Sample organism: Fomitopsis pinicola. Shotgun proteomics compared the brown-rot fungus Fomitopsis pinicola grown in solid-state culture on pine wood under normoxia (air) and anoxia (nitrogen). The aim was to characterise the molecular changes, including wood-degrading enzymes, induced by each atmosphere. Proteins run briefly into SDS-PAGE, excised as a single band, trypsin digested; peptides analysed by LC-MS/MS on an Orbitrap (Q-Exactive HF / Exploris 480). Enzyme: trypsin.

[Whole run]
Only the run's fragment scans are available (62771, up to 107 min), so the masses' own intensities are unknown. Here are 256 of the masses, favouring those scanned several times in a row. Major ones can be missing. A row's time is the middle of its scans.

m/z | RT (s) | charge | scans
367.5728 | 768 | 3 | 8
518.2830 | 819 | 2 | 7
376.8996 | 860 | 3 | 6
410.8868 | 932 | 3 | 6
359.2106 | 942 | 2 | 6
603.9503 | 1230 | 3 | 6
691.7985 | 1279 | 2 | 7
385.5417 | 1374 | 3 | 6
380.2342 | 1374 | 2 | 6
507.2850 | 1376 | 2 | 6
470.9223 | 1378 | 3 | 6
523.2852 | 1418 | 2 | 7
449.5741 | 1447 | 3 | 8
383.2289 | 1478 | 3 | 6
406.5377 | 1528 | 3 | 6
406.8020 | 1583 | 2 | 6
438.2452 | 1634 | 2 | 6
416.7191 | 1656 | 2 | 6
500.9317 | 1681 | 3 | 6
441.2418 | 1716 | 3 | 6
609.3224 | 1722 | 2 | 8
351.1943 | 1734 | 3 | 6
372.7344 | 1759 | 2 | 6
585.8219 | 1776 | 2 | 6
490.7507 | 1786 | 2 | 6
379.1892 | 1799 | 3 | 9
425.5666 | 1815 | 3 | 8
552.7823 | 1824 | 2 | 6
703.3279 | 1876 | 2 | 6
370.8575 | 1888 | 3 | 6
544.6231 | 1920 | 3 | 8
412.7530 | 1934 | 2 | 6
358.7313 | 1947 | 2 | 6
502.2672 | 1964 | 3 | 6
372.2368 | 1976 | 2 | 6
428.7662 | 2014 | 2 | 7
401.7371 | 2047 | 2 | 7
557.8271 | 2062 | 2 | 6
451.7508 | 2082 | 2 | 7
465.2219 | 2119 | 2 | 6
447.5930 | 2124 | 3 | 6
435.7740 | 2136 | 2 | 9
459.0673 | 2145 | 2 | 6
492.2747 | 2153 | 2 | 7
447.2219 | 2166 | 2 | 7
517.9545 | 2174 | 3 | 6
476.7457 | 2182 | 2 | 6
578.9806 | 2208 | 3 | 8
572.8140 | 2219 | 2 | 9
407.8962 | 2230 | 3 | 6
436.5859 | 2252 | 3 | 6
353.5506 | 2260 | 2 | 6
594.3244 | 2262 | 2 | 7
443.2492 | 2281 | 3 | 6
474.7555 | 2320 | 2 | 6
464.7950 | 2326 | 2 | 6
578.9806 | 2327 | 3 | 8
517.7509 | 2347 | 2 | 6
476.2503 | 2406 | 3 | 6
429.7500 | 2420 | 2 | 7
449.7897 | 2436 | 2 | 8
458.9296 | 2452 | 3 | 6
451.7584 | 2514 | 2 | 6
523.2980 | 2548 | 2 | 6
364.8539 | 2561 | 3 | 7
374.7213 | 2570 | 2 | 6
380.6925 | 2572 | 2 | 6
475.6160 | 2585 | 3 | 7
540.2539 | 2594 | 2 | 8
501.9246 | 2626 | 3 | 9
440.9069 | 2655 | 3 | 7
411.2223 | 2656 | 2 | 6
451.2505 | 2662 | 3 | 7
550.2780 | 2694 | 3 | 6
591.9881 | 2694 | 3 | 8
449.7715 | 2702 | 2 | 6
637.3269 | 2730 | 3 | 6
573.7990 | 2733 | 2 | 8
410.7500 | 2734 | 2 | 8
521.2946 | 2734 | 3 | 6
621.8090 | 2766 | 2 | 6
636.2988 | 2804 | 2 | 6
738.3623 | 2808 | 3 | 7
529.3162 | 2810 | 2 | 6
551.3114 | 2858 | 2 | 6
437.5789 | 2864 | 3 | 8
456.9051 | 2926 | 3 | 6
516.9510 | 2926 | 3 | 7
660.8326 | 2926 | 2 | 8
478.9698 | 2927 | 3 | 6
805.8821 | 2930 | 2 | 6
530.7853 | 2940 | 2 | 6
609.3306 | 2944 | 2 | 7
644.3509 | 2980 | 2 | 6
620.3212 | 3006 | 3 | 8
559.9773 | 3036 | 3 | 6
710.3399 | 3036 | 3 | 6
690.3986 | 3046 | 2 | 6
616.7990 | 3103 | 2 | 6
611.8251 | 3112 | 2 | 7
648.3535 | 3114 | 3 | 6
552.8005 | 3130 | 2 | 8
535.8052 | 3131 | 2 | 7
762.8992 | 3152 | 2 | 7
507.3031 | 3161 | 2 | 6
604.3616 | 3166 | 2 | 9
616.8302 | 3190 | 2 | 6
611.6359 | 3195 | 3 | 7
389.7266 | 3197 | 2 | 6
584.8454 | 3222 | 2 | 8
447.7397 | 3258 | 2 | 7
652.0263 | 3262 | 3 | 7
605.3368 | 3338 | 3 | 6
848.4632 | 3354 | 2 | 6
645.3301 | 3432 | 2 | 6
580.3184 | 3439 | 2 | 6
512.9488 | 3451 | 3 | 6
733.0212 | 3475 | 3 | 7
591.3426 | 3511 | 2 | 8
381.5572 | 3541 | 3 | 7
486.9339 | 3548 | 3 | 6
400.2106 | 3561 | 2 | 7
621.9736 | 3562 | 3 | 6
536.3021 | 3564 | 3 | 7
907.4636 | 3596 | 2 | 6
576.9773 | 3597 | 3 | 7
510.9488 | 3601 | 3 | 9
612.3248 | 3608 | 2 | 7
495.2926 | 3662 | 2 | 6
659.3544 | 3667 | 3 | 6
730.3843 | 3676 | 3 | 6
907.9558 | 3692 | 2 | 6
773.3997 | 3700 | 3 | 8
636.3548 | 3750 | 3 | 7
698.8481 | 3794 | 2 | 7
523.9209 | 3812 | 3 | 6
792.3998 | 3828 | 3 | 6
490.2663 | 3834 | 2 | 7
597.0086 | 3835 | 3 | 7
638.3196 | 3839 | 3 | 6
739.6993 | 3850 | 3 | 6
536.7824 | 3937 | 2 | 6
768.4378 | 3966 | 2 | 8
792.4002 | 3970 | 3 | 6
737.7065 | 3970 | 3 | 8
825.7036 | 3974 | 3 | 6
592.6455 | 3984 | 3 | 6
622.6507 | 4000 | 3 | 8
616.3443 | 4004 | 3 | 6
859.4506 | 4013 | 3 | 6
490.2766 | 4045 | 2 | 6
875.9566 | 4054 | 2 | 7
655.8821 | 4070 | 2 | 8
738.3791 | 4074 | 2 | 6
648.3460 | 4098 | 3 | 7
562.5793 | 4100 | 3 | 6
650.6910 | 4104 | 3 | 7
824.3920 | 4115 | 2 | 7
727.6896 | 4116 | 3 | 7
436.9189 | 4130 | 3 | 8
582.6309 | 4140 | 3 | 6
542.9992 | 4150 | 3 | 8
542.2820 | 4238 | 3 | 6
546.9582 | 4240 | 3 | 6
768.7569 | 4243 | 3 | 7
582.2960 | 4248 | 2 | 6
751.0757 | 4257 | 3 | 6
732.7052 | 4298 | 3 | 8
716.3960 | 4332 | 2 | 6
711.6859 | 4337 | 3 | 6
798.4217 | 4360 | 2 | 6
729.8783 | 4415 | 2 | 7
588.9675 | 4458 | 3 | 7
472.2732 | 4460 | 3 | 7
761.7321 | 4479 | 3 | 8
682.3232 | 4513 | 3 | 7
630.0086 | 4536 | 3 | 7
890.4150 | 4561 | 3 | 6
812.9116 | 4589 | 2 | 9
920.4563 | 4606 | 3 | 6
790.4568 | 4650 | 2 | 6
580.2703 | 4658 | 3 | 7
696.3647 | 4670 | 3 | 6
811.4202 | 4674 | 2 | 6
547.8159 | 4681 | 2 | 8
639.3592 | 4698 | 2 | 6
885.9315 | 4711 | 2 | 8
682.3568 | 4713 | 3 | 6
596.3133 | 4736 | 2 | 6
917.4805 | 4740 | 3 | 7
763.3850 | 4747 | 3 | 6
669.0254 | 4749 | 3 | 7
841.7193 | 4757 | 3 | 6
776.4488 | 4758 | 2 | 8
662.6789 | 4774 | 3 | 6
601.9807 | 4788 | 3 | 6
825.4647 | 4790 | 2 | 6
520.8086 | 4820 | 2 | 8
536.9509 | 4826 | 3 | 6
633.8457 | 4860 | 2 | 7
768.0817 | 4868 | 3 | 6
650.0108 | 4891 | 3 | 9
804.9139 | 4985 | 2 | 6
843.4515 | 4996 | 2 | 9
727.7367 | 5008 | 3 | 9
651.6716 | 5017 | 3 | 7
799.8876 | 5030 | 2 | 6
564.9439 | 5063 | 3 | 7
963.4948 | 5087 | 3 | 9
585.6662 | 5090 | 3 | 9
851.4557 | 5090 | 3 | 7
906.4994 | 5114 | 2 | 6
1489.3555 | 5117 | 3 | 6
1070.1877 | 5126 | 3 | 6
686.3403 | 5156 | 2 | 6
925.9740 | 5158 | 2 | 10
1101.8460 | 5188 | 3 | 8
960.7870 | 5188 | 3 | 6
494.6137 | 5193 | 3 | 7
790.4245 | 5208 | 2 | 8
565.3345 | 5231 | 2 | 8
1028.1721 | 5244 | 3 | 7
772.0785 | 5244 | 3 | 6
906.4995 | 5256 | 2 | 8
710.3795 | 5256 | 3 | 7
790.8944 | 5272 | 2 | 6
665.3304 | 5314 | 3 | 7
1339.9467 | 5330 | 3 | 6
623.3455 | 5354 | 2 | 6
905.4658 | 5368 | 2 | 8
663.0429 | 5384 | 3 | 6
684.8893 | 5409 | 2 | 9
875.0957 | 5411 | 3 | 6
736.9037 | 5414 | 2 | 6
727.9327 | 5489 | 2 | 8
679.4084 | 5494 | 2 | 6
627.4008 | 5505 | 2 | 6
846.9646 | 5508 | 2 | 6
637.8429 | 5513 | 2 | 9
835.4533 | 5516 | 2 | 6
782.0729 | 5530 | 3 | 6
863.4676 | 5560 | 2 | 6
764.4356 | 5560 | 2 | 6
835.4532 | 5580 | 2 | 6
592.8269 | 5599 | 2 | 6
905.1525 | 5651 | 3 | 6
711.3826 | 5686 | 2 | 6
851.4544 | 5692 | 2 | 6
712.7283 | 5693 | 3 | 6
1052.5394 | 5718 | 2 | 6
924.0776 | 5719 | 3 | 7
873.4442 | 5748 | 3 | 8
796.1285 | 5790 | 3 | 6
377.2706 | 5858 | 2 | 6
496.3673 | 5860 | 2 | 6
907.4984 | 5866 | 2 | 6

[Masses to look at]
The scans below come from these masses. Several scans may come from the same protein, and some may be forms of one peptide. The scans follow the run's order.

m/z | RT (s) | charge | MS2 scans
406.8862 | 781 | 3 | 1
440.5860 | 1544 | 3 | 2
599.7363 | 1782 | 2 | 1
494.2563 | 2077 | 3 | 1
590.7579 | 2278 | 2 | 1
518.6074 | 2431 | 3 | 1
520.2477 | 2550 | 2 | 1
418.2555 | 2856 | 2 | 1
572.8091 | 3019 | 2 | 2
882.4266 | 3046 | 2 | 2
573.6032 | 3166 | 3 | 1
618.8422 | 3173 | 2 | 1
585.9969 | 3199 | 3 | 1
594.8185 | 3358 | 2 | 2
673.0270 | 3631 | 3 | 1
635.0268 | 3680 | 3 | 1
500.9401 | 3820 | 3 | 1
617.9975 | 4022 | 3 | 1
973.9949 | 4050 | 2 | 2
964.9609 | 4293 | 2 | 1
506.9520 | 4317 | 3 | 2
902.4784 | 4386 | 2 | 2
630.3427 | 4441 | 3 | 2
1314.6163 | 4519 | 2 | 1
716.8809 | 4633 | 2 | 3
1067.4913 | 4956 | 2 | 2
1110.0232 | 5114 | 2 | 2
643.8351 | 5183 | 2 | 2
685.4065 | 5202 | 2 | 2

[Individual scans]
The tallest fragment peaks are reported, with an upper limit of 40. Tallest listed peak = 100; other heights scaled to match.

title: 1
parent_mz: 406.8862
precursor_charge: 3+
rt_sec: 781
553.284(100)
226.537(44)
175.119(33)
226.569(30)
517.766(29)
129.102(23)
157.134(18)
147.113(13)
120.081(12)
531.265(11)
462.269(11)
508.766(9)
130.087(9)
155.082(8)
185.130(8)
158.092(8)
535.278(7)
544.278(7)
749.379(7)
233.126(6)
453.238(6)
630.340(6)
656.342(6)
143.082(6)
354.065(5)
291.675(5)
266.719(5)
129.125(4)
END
Peak annotations:
m/z 175.119: y1 +R
m/z 462.269: y4 +SSL
m/z 749.379: y7 +GET
m/z 453.238: y8++ +R
m/z 517.766: y9++ +E
m/z 553.284: y10++ +A
m/z 185.130: b2 +LA
m/z 656.342: b6
m/z 158.092: y1-NH3
m/z 508.766: y9-H2O++
m/z 544.278: y10-H2O++
m/z 157.134: a2
Best hit: LAERGETSSLR (99%)
Protein: RuvB-like helicase (FOMPIDRAFT_1060638, S8FN50, Fomitopsis schrenkii)

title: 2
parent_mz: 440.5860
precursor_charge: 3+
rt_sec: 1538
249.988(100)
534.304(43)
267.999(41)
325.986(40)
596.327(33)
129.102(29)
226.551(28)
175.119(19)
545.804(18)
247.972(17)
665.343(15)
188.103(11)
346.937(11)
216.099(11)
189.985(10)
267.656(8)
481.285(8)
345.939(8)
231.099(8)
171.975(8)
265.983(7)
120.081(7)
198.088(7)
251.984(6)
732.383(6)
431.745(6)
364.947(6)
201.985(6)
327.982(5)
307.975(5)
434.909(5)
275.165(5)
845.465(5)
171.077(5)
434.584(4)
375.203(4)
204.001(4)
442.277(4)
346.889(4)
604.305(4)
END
Peak annotations:
m/z 175.119: y1 +R
m/z 275.165: y4++ +AFR
m/z 375.203: y6++ +AE
m/z 431.745: y7++ +L
m/z 481.285: y8++ +V
m/z 545.804: y9++ +E
m/z 596.327: y10++ +T
m/z 732.383: y6-NH3
m/z 845.465: y7-NH3
m/z 434.584: p-H2O+++
m/z 434.909: p-NH3+++
m/z 120.081: immonium F
Best hit: KTEVLAEAFRR (99%)
Protein: RuvB-like helicase (FOMPIDRAFT_1060638, S8FN50, Fomitopsis schrenkii)

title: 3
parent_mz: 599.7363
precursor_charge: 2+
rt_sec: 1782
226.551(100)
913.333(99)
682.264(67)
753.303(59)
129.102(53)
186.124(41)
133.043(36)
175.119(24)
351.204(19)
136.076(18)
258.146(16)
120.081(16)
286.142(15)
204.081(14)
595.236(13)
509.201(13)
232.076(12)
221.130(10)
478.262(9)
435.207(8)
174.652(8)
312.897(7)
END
Peak annotations:
m/z 175.119: y1 +R
m/z 435.207: y3 +ME
m/z 595.236: y4 +C(cam)
m/z 682.264: y5 +S
m/z 753.303: y6 +A
m/z 913.333: y7 +C(cam)
m/z 286.142: b3 +DGL
m/z 258.146: a3
m/z 204.081: int. C(cam)A-CO
m/z 232.076: int. C(cam)A
m/z 133.043: immonium C(cam)
Best hit: DGLC(cam)ASC(cam)MER (99%)
Protein: Lysophospholipase (FOMPIDRAFT_1017327, S8FBN5, Fomitopsis schrenkii)

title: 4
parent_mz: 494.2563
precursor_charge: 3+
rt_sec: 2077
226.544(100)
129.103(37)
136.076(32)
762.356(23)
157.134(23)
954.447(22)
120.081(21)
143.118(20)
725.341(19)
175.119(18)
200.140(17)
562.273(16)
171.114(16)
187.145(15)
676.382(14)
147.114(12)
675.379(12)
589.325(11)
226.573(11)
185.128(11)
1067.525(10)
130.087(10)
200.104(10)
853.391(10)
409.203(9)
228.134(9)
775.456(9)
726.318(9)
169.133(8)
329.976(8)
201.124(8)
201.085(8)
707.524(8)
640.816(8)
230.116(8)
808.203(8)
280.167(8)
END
Peak annotations:
m/z 175.119: y1 +R
m/z 562.273: y4 +YHS
m/z 725.341: y5 +Y
m/z 853.391: y6 +Q
m/z 954.447: y7 +T
m/z 1067.525: y8 +L
m/z 185.128: b2 +LA
m/z 157.134: a2
m/z 136.076: immonium Y
Best hit: LAQTLTQYYHSR (99%)
Protein: Uncharacterized protein (FOMPIDRAFT_79941, S8DYG7, Fomitopsis schrenkii)

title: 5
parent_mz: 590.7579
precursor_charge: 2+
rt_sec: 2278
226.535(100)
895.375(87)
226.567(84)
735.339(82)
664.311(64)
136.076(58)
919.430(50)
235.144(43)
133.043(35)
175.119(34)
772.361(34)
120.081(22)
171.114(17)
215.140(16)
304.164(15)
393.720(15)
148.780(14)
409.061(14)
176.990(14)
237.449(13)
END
Peak annotations:
m/z 175.119: y1 +R
m/z 304.164: y2 +E
m/z 664.311: y5 +SC(cam)L
m/z 735.339: y6 +A
m/z 895.375: y7 +C(cam)
m/z 133.043: immonium C(cam)
Best hit: DGLC(cam)ASC(cam)LER (99%)
Protein: a variant or close relative of Lysophospholipase (FOMPIDRAFT_1017327, S8FBN5, Fomitopsis schrenkii)

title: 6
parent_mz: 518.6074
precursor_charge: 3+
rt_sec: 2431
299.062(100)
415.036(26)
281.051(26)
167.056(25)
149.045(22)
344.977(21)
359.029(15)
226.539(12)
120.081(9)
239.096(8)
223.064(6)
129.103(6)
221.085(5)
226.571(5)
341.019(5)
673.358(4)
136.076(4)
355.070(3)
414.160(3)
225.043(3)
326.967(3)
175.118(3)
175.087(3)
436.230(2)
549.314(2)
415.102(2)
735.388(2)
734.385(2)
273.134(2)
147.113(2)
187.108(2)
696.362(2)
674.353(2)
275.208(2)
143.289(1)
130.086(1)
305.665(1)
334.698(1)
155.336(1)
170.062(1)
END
Peak annotations:
m/z 147.113: y1 +K
m/z 673.358: y6
m/z 436.230: b5
m/z 549.314: b6 +L
m/z 129.103: y1-H2O
m/z 130.086: y1-NH3
m/z 120.081: immonium F
Best hit: AGHVALFNAPNSDIK (90%)
Protein: Uncharacterized protein (FOMPIDRAFT_79941, S8DYG7, Fomitopsis schrenkii)

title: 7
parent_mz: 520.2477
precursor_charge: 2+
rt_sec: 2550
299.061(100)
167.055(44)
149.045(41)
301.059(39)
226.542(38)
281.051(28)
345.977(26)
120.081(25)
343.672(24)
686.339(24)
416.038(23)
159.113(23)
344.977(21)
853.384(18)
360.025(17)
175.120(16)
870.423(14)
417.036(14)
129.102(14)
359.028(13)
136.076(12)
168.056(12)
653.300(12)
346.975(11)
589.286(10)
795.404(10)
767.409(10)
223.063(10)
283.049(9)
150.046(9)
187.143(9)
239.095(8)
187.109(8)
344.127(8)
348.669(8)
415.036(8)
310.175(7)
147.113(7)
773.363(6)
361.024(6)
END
Peak annotations:
m/z 175.120: y1 +R
m/z 853.384: y7
m/z 187.109: b2 +SV
m/z 159.113: a2
m/z 120.081: immonium F
Best hit: SVEEAMFAR (90%)
Protein: Uncharacterized protein (FOMPIDRAFT_79941, S8DYG7, Fomitopsis schrenkii)

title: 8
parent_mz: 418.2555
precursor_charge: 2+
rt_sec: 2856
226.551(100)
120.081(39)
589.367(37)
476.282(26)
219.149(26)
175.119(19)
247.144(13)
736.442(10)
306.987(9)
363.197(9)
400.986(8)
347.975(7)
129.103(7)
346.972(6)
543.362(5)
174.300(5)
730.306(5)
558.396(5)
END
Peak annotations:
m/z 175.119: y1 +R
m/z 363.197: y3 +ST
m/z 476.282: y4 +L
m/z 589.367: y5 +L
m/z 736.442: y6 +F
m/z 247.144: b2 +VF
m/z 219.149: a2
m/z 120.081: immonium F
Best hit: VFLLSTR (50%) or VFILSTR (50%)
These differ only by I and L, which have the same mass.
Protein: Uncharacterized protein (FOMPIDRAFT_79941, S8DYG7, Fomitopsis schrenkii)

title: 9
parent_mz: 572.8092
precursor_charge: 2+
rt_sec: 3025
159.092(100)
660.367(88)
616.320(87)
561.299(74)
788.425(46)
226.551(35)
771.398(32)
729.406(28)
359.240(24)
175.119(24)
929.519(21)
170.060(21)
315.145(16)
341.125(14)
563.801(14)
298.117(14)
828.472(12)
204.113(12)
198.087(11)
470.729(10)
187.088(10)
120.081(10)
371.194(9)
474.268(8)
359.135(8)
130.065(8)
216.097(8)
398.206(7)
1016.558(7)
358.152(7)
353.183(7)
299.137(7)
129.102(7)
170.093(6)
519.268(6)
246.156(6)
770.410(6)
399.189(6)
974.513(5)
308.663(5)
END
Peak annotations:
m/z 175.119: y1 +R
m/z 519.268: y4 +SAW
m/z 616.320: y5 +P
m/z 308.663: y5++
m/z 729.406: y6 +L
m/z 828.472: y7 +V
m/z 929.519: y8 +T
m/z 1016.558: y9 +S
m/z 216.097: b2 +QS
m/z 198.087: b2-H2O
m/z 299.137: b3-H2O
m/z 398.206: b4-H2O
m/z 399.189: b4-NH3
m/z 563.801: p-H2O++
m/z 159.092: immonium W
Best hit: QSTVLPSAWR (99%)
Protein: Lysophospholipase (FOMPIDRAFT_1017327, S8FBN5, Fomitopsis schrenkii)
Further peaks fit a co-eluting peptide: GDWQVSDIAR (2+), giving y2 246.156, b3 359.135, y3 359.240, y4 474.268, y5 561.299, y6 660.367, y7 788.425

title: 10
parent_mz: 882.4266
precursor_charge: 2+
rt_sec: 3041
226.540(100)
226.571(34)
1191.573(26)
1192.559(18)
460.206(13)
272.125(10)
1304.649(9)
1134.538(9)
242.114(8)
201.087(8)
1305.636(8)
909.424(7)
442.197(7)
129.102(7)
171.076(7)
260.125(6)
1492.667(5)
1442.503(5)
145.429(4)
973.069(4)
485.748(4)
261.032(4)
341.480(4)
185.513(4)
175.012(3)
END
Peak annotations:
m/z 909.424: y9
m/z 1134.538: y11 +PQ
m/z 1191.573: y12 +G
m/z 1304.649: y13 +I
m/z 260.125: b3 +TSA
m/z 460.206: b5 +EA
m/z 171.076: b2-H2O
m/z 242.114: b3-H2O
m/z 442.197: b5-H2O
m/z 272.125: int. AEA
Best hit: TSAEAIGPQGGFDADKTV (90%)
Protein: RuvB-like helicase (FOMPIDRAFT_1060638, S8FN50, Fomitopsis schrenkii)

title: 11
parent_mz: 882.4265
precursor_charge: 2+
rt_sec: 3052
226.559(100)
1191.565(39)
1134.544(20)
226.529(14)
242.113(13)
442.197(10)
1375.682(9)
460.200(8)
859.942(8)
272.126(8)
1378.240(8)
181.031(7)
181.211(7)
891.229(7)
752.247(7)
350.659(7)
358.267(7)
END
Same precursor as scan 10 and at about the same time. Recurring here: that scan's b5, y11 and y12.
Peak annotations:
m/z 1134.544: y11
m/z 1191.565: y12 +G
m/z 1375.682: y14 +AI
m/z 460.200: b5
m/z 242.113: b3-H2O
m/z 442.197: b5-H2O
m/z 272.126: int. AEA
Best hit: TSAEAIGPQGGFDADKTV (60%)
Protein: RuvB-like helicase (FOMPIDRAFT_1060638, S8FN50, Fomitopsis schrenkii), if the peptide is right

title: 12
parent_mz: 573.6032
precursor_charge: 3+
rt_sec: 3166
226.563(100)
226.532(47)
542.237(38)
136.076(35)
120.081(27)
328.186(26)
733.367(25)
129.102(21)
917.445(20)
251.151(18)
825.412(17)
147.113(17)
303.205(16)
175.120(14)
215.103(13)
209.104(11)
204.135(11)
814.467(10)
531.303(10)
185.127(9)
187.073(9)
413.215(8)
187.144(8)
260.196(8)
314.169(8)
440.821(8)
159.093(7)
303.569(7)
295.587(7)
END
Peak annotations:
m/z 175.120: y1 +R
m/z 531.303: y4 +VWA
m/z 733.367: y6 +SD
m/z 209.104: b2 +HA
m/z 542.237: b5 +EGF
m/z 917.445: y8-CH4SO
m/z 120.081: immonium F
m/z 159.093: immonium W
Best hit: HAEGFPVTM(ox)SDVWAR (90%)
Protein: Lysophospholipase (FOMPIDRAFT_1017327, S8FBN5, Fomitopsis schrenkii)

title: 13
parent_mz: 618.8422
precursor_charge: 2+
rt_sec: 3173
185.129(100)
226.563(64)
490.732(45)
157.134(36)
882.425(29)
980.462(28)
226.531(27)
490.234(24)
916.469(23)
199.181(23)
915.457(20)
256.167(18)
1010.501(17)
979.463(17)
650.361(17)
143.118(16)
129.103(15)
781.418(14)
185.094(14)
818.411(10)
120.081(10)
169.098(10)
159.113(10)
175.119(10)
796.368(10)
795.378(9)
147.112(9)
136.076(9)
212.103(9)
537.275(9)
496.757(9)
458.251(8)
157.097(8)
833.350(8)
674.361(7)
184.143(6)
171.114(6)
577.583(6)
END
Peak annotations:
m/z 175.119: y1 +R
m/z 537.275: y4 +YAQ
m/z 650.361: y5 +L
m/z 1010.501: y8 +QTM
m/z 496.757: y8-H2O++
m/z 199.181: a2
m/z 136.076: immonium Y
Best hit: LIQTMLYAQR (99%)
Protein: Proteasome subunit beta (FOMPIDRAFT_162367, S8FA94, Fomitopsis schrenkii)

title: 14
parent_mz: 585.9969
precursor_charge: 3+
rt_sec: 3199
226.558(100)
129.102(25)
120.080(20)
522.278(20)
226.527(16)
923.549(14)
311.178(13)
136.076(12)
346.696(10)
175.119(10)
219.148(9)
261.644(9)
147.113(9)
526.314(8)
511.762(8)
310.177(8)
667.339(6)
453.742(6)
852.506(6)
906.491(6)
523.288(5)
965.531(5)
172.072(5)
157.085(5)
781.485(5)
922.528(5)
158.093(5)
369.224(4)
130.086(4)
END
Peak annotations:
m/z 147.113: y1 +K
m/z 310.177: y2 +Y
m/z 965.531: y8
m/z 522.278: b4
m/z 261.644: b4++
m/z 311.178: b5++ +V
m/z 346.696: b6++ +A
m/z 453.742: b8++ +VD
m/z 129.102: y1-H2O
m/z 130.086: y1-NH3
m/z 120.080: b2-NH3++
m/z 136.076: immonium Y
Best hit: VREHVAVDLNSILYK (99%)
Protein: Trehalase (FOMPIDRAFT_121769, S8E6J1, Fomitopsis schrenkii)

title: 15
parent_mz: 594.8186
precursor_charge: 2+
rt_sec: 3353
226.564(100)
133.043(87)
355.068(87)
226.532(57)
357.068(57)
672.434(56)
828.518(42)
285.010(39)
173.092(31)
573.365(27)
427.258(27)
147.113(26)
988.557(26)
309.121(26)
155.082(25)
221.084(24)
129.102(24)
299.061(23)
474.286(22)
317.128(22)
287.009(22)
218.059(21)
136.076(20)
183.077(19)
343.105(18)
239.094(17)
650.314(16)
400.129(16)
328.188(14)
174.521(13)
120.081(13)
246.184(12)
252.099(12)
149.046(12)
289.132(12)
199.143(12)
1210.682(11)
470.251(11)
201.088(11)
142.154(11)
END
Peak annotations:
m/z 147.113: y1 +K
m/z 246.184: y2 +V
m/z 573.365: y5 +VDL
m/z 672.434: y6 +V
m/z 828.518: y8 +GV
m/z 988.557: y9 +C(cam)
m/z 201.088: b2 +EA
m/z 129.102: y1-H2O
m/z 183.077: b2-H2O
m/z 343.105: b3-H2O
m/z 400.129: b4-H2O
m/z 173.092: a2
m/z 317.128: int. C(cam)GV
m/z 328.188: int. VDL
m/z 427.258: int. VVDL
m/z 133.043: immonium C(cam)
Best hit: EAC(cam)GVVVDLVK (99%)
Protein: RuvB-like helicase (FOMPIDRAFT_1060638, S8FN50, Fomitopsis schrenkii)

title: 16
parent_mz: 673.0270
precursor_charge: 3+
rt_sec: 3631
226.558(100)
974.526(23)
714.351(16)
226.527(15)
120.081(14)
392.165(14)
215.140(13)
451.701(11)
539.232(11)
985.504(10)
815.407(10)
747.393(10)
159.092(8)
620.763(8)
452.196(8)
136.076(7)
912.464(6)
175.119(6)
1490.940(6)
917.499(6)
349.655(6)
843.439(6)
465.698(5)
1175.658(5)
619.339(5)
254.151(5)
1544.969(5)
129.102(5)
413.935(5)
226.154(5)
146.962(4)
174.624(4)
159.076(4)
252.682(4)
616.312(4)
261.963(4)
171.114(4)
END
Peak annotations:
m/z 175.119: y1 +R
m/z 619.339: y5
m/z 747.393: y6 +Q
m/z 917.499: y8 +GL
m/z 974.526: y9 +G
m/z 843.439: b8
m/z 912.464: b9-H2O
Best hit: GRSTQELASIGGLQELTTR (90%)
Protein: Proteasome subunit beta (FOMPIDRAFT_162367, S8FA94, Fomitopsis schrenkii)

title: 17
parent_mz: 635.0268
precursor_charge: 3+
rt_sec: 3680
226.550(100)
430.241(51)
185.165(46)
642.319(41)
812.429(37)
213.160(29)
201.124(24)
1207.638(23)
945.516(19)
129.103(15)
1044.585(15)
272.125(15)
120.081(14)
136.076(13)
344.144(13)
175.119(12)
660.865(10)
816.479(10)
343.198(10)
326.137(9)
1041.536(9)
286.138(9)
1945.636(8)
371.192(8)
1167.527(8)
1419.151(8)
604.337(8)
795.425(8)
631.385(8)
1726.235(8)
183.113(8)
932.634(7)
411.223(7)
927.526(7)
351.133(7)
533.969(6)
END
Peak annotations:
m/z 175.119: y1 +R
m/z 631.385: y6
m/z 816.479: y8 +AN
m/z 945.516: y9 +E
m/z 1044.585: y10 +V
m/z 1207.638: y11 +Y
m/z 660.865: y12++ +I
m/z 213.160: b2 +IV
m/z 185.165: a2
m/z 272.125: int. VGD
m/z 371.192: int. VVGD
m/z 136.076: immonium Y
Best hit: IVVGDVIYVEANTGAVKR (90%)
Protein: RuvB-like helicase (FOMPIDRAFT_1060638, S8FN50, Fomitopsis schrenkii)
Further peaks fit a co-eluting peptide: EVDIGIPDPTGR (2+), giving b3 344.144, y4 430.241, y6 642.319, y8 812.429

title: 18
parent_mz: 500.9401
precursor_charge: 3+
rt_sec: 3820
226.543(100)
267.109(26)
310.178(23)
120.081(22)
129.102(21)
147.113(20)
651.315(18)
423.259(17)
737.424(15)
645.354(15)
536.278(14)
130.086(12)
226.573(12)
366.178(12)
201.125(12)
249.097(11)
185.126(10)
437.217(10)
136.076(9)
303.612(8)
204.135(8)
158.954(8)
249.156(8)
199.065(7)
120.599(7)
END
Against scan 14, this peptide measures about 255.17 Da lighter. Recurring here: that scan's y1 and y2. Moved by the same mass: scan 14's b4 to 267.109 (b2 here).
Peak annotations:
m/z 147.113: y1 +K
m/z 310.178: y2 +Y
m/z 423.259: y3 +L
m/z 737.424: y6 +NSI
m/z 267.109: b2 +EH
m/z 366.178: b3 +V
m/z 437.217: b4 +A
m/z 536.278: b5 +V
m/z 651.315: b6 +D
m/z 129.102: y1-H2O
m/z 130.086: y1-NH3
m/z 249.097: b2-H2O
m/z 201.125: int. SI
m/z 136.076: immonium Y
Best hit: EHVAVDLNSILYK (99%)
Protein: Trehalase (FOMPIDRAFT_121769, S8E6J1, Fomitopsis schrenkii)

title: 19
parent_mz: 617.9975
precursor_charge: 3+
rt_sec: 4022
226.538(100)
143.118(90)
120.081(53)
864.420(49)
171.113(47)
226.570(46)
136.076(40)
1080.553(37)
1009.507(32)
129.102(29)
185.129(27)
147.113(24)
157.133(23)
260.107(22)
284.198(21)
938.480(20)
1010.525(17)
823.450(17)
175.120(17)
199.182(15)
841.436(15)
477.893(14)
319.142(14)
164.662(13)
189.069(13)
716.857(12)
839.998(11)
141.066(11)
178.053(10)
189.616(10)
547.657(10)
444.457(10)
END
Peak annotations:
m/z 147.113: y1 +K
m/z 823.450: y7
m/z 938.480: y8 +D
m/z 1009.507: y9 +A
m/z 1080.553: y10 +A
m/z 841.436: y16++
m/z 171.113: b2 +AV
m/z 284.198: b3 +L
m/z 129.102: y1-H2O
m/z 143.118: a2
m/z 157.133: int. LA-CO
m/z 185.129: int. LA
m/z 319.142: int. NGF
m/z 120.081: immonium F
Best hit: AVLAVNGFAADGNMFVKK (90%)
Protein: Proteasome subunit beta (FOMPIDRAFT_162367, S8FA94, Fomitopsis schrenkii)

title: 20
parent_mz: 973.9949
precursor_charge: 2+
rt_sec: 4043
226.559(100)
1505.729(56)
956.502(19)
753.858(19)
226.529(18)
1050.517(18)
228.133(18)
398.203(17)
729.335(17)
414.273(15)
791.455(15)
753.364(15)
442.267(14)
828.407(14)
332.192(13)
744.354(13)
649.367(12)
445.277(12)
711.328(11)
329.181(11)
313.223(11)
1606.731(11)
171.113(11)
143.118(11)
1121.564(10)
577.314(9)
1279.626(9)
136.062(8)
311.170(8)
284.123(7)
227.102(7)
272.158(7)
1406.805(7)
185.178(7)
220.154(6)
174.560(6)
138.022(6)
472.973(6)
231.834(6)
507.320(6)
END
Peak annotations:
m/z 332.192: y3 +GQK
m/z 445.277: y4 +I
m/z 649.367: y6 +GF
m/z 791.455: y8 +AA
m/z 1050.517: y11 +SGD
m/z 1121.564: y12 +A
m/z 1279.626: y14 +GT
m/z 1505.729: y16 +PE
m/z 753.364: y16++
m/z 171.113: b2 +GL
m/z 228.133: b3 +G
m/z 442.267: b5 +LT
m/z 744.354: y16-H2O++
m/z 143.118: a2
m/z 414.273: a5
m/z 284.123: int. PEG
m/z 753.858: y16++ isotope
Best hit: GLGLTPEGTASGDAAGFIGQK (95%)
Protein: RuvB-like helicase (FOMPIDRAFT_1060638, S8FN50, Fomitopsis schrenkii)

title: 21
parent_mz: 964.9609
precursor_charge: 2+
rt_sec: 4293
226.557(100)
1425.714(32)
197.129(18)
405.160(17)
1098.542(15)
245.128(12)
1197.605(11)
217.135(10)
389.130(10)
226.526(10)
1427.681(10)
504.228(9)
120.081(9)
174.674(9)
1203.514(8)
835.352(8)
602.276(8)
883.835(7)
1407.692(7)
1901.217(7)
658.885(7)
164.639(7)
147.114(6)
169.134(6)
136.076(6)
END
Peak annotations:
m/z 147.114: y1 +K
m/z 1098.542: y10
m/z 1197.605: y11 +V
m/z 1425.714: y13 +PM
m/z 197.129: b2 +VP
m/z 504.228: b4 +FC(cam)
m/z 1407.692: y13-H2O
m/z 169.134: a2
m/z 389.130: int. C(cam)PM
m/z 405.160: int. PFC(cam)
m/z 120.081: immonium F
m/z 136.076: immonium Y
Best hit: VPFC(cam)PMVGSEVYSTEVK (90%)
Protein: RuvB-like helicase (FOMPIDRAFT_1060638, S8FN50, Fomitopsis schrenkii)

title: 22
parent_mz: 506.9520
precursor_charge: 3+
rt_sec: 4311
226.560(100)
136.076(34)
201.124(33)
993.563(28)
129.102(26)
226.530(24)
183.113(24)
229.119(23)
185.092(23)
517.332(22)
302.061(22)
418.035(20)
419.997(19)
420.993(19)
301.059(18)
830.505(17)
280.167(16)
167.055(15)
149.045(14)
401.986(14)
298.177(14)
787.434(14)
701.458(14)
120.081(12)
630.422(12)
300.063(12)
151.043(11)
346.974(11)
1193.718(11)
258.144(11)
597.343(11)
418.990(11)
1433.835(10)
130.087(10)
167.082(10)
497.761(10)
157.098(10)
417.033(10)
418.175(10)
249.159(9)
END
Peak annotations:
m/z 517.332: y4
m/z 630.422: y5 +I
m/z 701.458: y6 +A
m/z 830.505: y7 +E
m/z 993.563: y8 +Y
m/z 597.343: y10++ +SI
m/z 229.119: b2 +LD
m/z 129.102: y1-H2O
m/z 130.087: y1-NH3
m/z 258.144: y2-H2O
m/z 201.124: a2
m/z 298.177: a3
m/z 136.076: immonium Y
Best hit: LDPSIYEAILKEK (99%)
Protein: RuvB-like helicase (FOMPIDRAFT_1060638, S8FN50, Fomitopsis schrenkii)

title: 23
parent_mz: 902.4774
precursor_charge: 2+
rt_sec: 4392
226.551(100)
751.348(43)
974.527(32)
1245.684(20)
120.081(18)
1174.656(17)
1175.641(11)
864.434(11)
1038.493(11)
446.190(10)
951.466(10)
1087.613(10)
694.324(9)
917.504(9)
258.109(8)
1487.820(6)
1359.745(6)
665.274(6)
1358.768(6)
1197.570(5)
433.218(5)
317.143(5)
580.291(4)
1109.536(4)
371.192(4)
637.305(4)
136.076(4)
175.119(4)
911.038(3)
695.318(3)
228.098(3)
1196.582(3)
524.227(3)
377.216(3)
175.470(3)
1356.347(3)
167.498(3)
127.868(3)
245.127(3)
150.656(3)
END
Against scan 16, the neutral mass is about 213.12 Da lighter. The peaks in common include scan 16's y1, y8 and y9.
Peak annotations:
m/z 175.119: y1 +R
m/z 377.216: y3 +TT
m/z 917.504: y8
m/z 974.527: y9 +G
m/z 1087.613: y10 +I
m/z 1174.656: y11 +S
m/z 1245.684: y12 +A
m/z 1358.768: y13 +L
m/z 1487.820: y14 +E
m/z 317.143: b3 +STQ
m/z 446.190: b4 +E
m/z 371.192: int. QEL
Best hit: STQELASIGGLQELTTR (99%)
Protein: Proteasome subunit beta (FOMPIDRAFT_162367, S8FA94, Fomitopsis schrenkii)

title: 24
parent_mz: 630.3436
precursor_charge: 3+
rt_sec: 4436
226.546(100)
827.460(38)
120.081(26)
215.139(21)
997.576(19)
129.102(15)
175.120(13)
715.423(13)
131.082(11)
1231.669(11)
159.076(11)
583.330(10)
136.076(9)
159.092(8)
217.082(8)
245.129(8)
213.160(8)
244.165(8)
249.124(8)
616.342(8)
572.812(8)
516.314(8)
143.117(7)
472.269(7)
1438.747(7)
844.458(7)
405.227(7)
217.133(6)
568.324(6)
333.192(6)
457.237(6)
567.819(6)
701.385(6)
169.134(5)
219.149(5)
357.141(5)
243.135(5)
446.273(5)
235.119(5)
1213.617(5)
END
Peak annotations:
m/z 175.120: y1 +R
m/z 516.314: y4 +LLD
m/z 827.460: y7 +PVD
m/z 997.576: y9 +GI
m/z 567.819: y10++ +H
m/z 1231.669: y11 +P
m/z 616.342: y11++
m/z 701.385: y13++ +VA
m/z 159.076: b2 +GT
m/z 405.227: y7-H2O++
m/z 357.141: b4-H2O
m/z 131.082: a2
m/z 568.324: y10++ isotope
Best hit: GTTDIVAPHGIPVDLLDR (90%)
Protein: RuvB-like helicase (FOMPIDRAFT_1060638, S8FN50, Fomitopsis schrenkii)

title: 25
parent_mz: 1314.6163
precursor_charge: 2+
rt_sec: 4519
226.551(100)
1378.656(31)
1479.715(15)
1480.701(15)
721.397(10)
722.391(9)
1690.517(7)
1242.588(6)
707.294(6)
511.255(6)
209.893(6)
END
Peak annotations:
m/z 511.255: y5
m/z 721.397: y7 +PL
m/z 1378.656: y13
m/z 1479.715: y14 +T
m/z 707.294: b6
Best hit: EVYEGEVTELTPTESENPLSGYGK (60%)
Protein: RuvB-like helicase (FOMPIDRAFT_1060638, S8FN50, Fomitopsis schrenkii), if the peptide is right

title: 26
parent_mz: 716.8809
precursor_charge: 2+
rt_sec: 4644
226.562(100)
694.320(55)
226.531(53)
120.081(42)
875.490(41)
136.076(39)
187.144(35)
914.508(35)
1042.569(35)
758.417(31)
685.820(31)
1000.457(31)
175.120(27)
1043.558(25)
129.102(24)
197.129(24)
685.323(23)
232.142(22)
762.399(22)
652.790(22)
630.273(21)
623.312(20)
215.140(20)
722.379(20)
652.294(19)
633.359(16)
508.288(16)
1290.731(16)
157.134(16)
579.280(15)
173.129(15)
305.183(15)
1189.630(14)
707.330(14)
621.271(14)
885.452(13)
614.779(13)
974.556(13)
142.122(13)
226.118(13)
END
Peak annotations:
m/z 175.120: y1 +R
m/z 232.142: y2 +G
m/z 758.417: y7
m/z 914.508: y9 +GV
m/z 1042.569: y11 +GA
m/z 1189.630: y12 +F
m/z 226.118: b3-H2O
m/z 885.452: b10-NH3
m/z 120.081: immonium F
Best hit: AATFGAGVLNALDGR (90%)
Protein: Lysophospholipase (FOMPIDRAFT_1017327, S8FBN5, Fomitopsis schrenkii)

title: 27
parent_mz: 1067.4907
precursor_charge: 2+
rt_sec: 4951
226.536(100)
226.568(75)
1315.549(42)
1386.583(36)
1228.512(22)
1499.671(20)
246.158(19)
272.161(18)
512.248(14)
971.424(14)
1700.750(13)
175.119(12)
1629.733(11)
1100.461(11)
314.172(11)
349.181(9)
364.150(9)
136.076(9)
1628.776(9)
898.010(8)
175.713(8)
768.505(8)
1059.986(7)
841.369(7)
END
Peak annotations:
m/z 175.119: y1 +R
m/z 349.181: y3 +SS
m/z 512.248: y4 +Y
m/z 971.424: y8
m/z 1100.461: y9 +E
m/z 1228.512: y11 +GA
m/z 1315.549: y12 +S
m/z 1386.583: y13 +A
m/z 1499.671: y14 +L
m/z 272.161: b3 +SAL
m/z 841.369: y16-H2O++
m/z 314.172: int. AEL
m/z 364.150: int. YAE
m/z 136.076: immonium Y
Best hit: SALYAELASGAETGWDYSSR (99%)
Protein: Trehalase (FOMPIDRAFT_121769, S8E6J1, Fomitopsis schrenkii)

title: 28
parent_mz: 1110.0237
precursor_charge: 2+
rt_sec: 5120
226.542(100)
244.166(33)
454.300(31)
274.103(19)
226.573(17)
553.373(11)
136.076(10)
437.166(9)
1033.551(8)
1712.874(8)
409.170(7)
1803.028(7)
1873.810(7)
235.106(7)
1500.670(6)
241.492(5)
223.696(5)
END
Peak annotations:
m/z 244.166: y2 +PK
m/z 454.300: y4 +PL
m/z 553.373: y5 +V
m/z 1033.551: y9
m/z 274.103: b3 +SDA
m/z 437.166: b4 +Y
m/z 409.170: a4
m/z 235.106: int. AY
m/z 136.076: immonium Y
Best hit: SDAYASSFDLESETYVPLPK (90%)
Protein: RuvB-like helicase (FOMPIDRAFT_1060638, S8FN50, Fomitopsis schrenkii)

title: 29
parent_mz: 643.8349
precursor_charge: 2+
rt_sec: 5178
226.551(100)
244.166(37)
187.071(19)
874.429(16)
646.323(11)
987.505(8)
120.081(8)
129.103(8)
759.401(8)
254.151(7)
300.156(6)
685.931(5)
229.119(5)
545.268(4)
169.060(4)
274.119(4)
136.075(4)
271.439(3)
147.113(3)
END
Peak annotations:
m/z 147.113: y1 +K
m/z 244.166: y2 +P
m/z 545.268: y4 +WD
m/z 646.323: y5 +T
m/z 759.401: y6 +L
m/z 874.429: y7 +D
m/z 987.505: y8 +L
m/z 187.071: b2 +EG
m/z 300.156: b3 +I
m/z 129.103: y1-H2O
m/z 169.060: b2-H2O
m/z 229.119: int. LD
Best hit: EGILDLTWDPK (99%)
Protein: Trehalase (FOMPIDRAFT_121769, S8E6J1, Fomitopsis schrenkii)

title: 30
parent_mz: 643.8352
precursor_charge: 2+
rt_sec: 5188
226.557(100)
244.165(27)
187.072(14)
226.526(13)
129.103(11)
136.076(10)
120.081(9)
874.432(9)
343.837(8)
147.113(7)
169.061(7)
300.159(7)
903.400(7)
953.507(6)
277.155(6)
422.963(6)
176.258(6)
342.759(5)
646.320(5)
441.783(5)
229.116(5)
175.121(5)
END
Same precursor as scan 29 and at about the same time. Shared peaks include that scan's b2, b3, y1, y2, y5 and y7.
Peak annotations:
m/z 147.113: y1 +K
m/z 244.165: y2 +P
m/z 646.320: y5 +TWD
m/z 874.432: y7 +DL
m/z 187.072: b2 +EG
m/z 300.159: b3 +I
m/z 129.103: y1-H2O
m/z 169.061: b2-H2O
Best hit: EGILDLTWDPK (99%)
Protein: Trehalase (FOMPIDRAFT_121769, S8E6J1, Fomitopsis schrenkii)

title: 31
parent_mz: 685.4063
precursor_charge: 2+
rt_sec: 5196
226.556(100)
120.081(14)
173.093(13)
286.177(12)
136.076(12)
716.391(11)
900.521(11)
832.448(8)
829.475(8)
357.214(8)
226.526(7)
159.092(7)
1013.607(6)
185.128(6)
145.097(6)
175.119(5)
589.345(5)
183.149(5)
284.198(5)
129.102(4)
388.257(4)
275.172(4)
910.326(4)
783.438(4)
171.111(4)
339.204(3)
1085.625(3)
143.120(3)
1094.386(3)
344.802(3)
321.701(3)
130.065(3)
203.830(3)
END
Peak annotations:
m/z 275.172: y3 +GAK
m/z 388.257: y4 +L
m/z 716.391: y7 +AQE
m/z 829.475: y8 +I
m/z 900.521: y9 +A
m/z 1013.607: y10 +L
m/z 173.093: b2 +TA
m/z 286.177: b3 +L
m/z 357.214: b4 +A
m/z 129.102: y1-H2O
m/z 339.204: b4-H2O
m/z 145.097: a2
Best hit: TALALAIAQELGAK (99%)
Protein: RuvB-like helicase (FOMPIDRAFT_1060638, S8FN50, Fomitopsis schrenkii)

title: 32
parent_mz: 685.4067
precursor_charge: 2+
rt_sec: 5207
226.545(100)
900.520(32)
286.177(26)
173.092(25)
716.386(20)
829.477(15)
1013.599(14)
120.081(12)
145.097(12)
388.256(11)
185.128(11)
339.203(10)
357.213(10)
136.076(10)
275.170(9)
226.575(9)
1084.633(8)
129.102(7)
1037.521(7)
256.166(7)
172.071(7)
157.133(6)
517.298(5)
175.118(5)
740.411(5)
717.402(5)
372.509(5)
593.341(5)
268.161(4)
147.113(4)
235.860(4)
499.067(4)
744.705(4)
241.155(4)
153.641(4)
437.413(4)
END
The same precursor as scan 31 and at about the same time. The peaks in common include that scan's b3, b4, y3, y4, y7, y8, y9 and y10.
Peak annotations:
m/z 147.113: y1 +K
m/z 275.170: y3 +GA
m/z 388.256: y4 +L
m/z 517.298: y5 +E
m/z 716.386: y7 +AQ
m/z 829.477: y8 +I
m/z 900.520: y9 +A
m/z 1013.599: y10 +L
m/z 1084.633: y11 +A
m/z 173.092: b2 +TA
m/z 286.177: b3 +L
m/z 357.213: b4 +A
m/z 129.102: y1-H2O
m/z 339.203: b4-H2O
m/z 145.097: a2
m/z 157.133: int. AL-CO
m/z 185.128: int. AL
m/z 256.166: int. ALA
Best hit: TALALAIAQELGAK (99%)
Protein: RuvB-like helicase (FOMPIDRAFT_1060638, S8FN50, Fomitopsis schrenkii)

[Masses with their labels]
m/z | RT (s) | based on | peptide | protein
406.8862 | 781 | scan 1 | LAERGETSSLR | RuvB-like helicase (S8FN50)
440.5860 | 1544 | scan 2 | KTEVLAEAFRR | RuvB-like helicase (S8FN50)
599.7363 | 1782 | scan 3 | DGLC(cam)ASC(cam)MER | Lysophospholipase (S8FBN5)
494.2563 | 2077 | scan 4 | LAQTLTQYYHSR | Uncharacterized protein (S8DYG7)
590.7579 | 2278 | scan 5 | DGLC(cam)ASC(cam)LER | a variant or close relative of Lysophospholipase (S8FBN5)
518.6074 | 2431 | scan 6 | AGHVALFNAPNSDIK | Uncharacterized protein (S8DYG7)
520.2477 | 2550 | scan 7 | SVEEAMFAR | Uncharacterized protein (S8DYG7)
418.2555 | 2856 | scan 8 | VFLLSTR (I or L uncertain) | Uncharacterized protein (S8DYG7)
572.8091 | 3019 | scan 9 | QSTVLPSAWR | Lysophospholipase (S8FBN5)
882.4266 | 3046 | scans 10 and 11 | TSAEAIGPQGGFDADKTV | RuvB-like helicase (S8FN50)
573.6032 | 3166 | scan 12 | HAEGFPVTM(ox)SDVWAR | Lysophospholipase (S8FBN5)
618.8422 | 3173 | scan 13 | LIQTMLYAQR | Proteasome subunit beta (S8FA94)
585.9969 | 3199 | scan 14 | VREHVAVDLNSILYK | Trehalase (S8E6J1)
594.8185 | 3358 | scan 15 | EAC(cam)GVVVDLVK | RuvB-like helicase (S8FN50)
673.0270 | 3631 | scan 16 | GRSTQELASIGGLQELTTR | Proteasome subunit beta (S8FA94)
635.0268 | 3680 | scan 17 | IVVGDVIYVEANTGAVKR | RuvB-like helicase (S8FN50)
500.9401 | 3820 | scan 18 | EHVAVDLNSILYK | Trehalase (S8E6J1)
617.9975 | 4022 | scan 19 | AVLAVNGFAADGNMFVKK | Proteasome subunit beta (S8FA94)
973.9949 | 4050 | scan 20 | GLGLTPEGTASGDAAGFIGQK | RuvB-like helicase (S8FN50)
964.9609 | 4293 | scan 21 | VPFC(cam)PMVGSEVYSTEVK | RuvB-like helicase (S8FN50)
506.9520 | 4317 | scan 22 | LDPSIYEAILKEK | RuvB-like helicase (S8FN50)
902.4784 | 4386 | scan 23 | STQELASIGGLQELTTR | Proteasome subunit beta (S8FA94)
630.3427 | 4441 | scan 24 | GTTDIVAPHGIPVDLLDR | RuvB-like helicase (S8FN50)
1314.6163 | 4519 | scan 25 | EVYEGEVTELTPTESENPLSGYGK (uncertain) | RuvB-like helicase (S8FN50), if the peptide is right
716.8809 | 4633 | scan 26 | AATFGAGVLNALDGR | Lysophospholipase (S8FBN5)
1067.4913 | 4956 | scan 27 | SALYAELASGAETGWDYSSR | Trehalase (S8E6J1)
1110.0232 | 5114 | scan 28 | SDAYASSFDLESETYVPLPK | RuvB-like helicase (S8FN50)
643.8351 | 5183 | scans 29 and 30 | EGILDLTWDPK | Trehalase (S8E6J1)
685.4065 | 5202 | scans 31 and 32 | TALALAIAQELGAK | RuvB-like helicase (S8FN50)

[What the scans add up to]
- Scans 1, 2, 10, 15, 17, 20, 21, 22, 24, 28, 31 and 32: 11 peptides of RuvB-like helicase (FOMPIDRAFT_1060638, S8FN50, Fomitopsis schrenkii). These scans cover residues 37-57, 61-71, 91-132, 186-216, 220-239, 354-371, 408-418 and 456-473 of its 473 residues. Scans 11 and 25 may belong here too.
- Scans 3, 5, 9, 12 and 26: 5 peptides of Lysophospholipase (FOMPIDRAFT_1017327, S8FBN5, Fomitopsis schrenkii) or of its close relatives.
- Scans 4, 6, 7 and 8: 4 peptides of Uncharacterized protein (FOMPIDRAFT_79941, S8DYG7, Fomitopsis schrenkii). These scans cover residues 626-637, 863-884 and 936-944 of its 1358 residues.
- Scans 13, 16, 19 and 23: 4 peptides of Proteasome subunit beta (FOMPIDRAFT_162367, S8FA94, Fomitopsis schrenkii). These scans cover residues 62-79, 103-112 and 218-236 of its 252 residues.
- Scans 14, 18, 27, 29 and 30: 4 peptides of Trehalase (FOMPIDRAFT_121769, S8E6J1, Fomitopsis schrenkii). These scans cover residues 357-376, 398-412 and 442-452 of its 756 residues.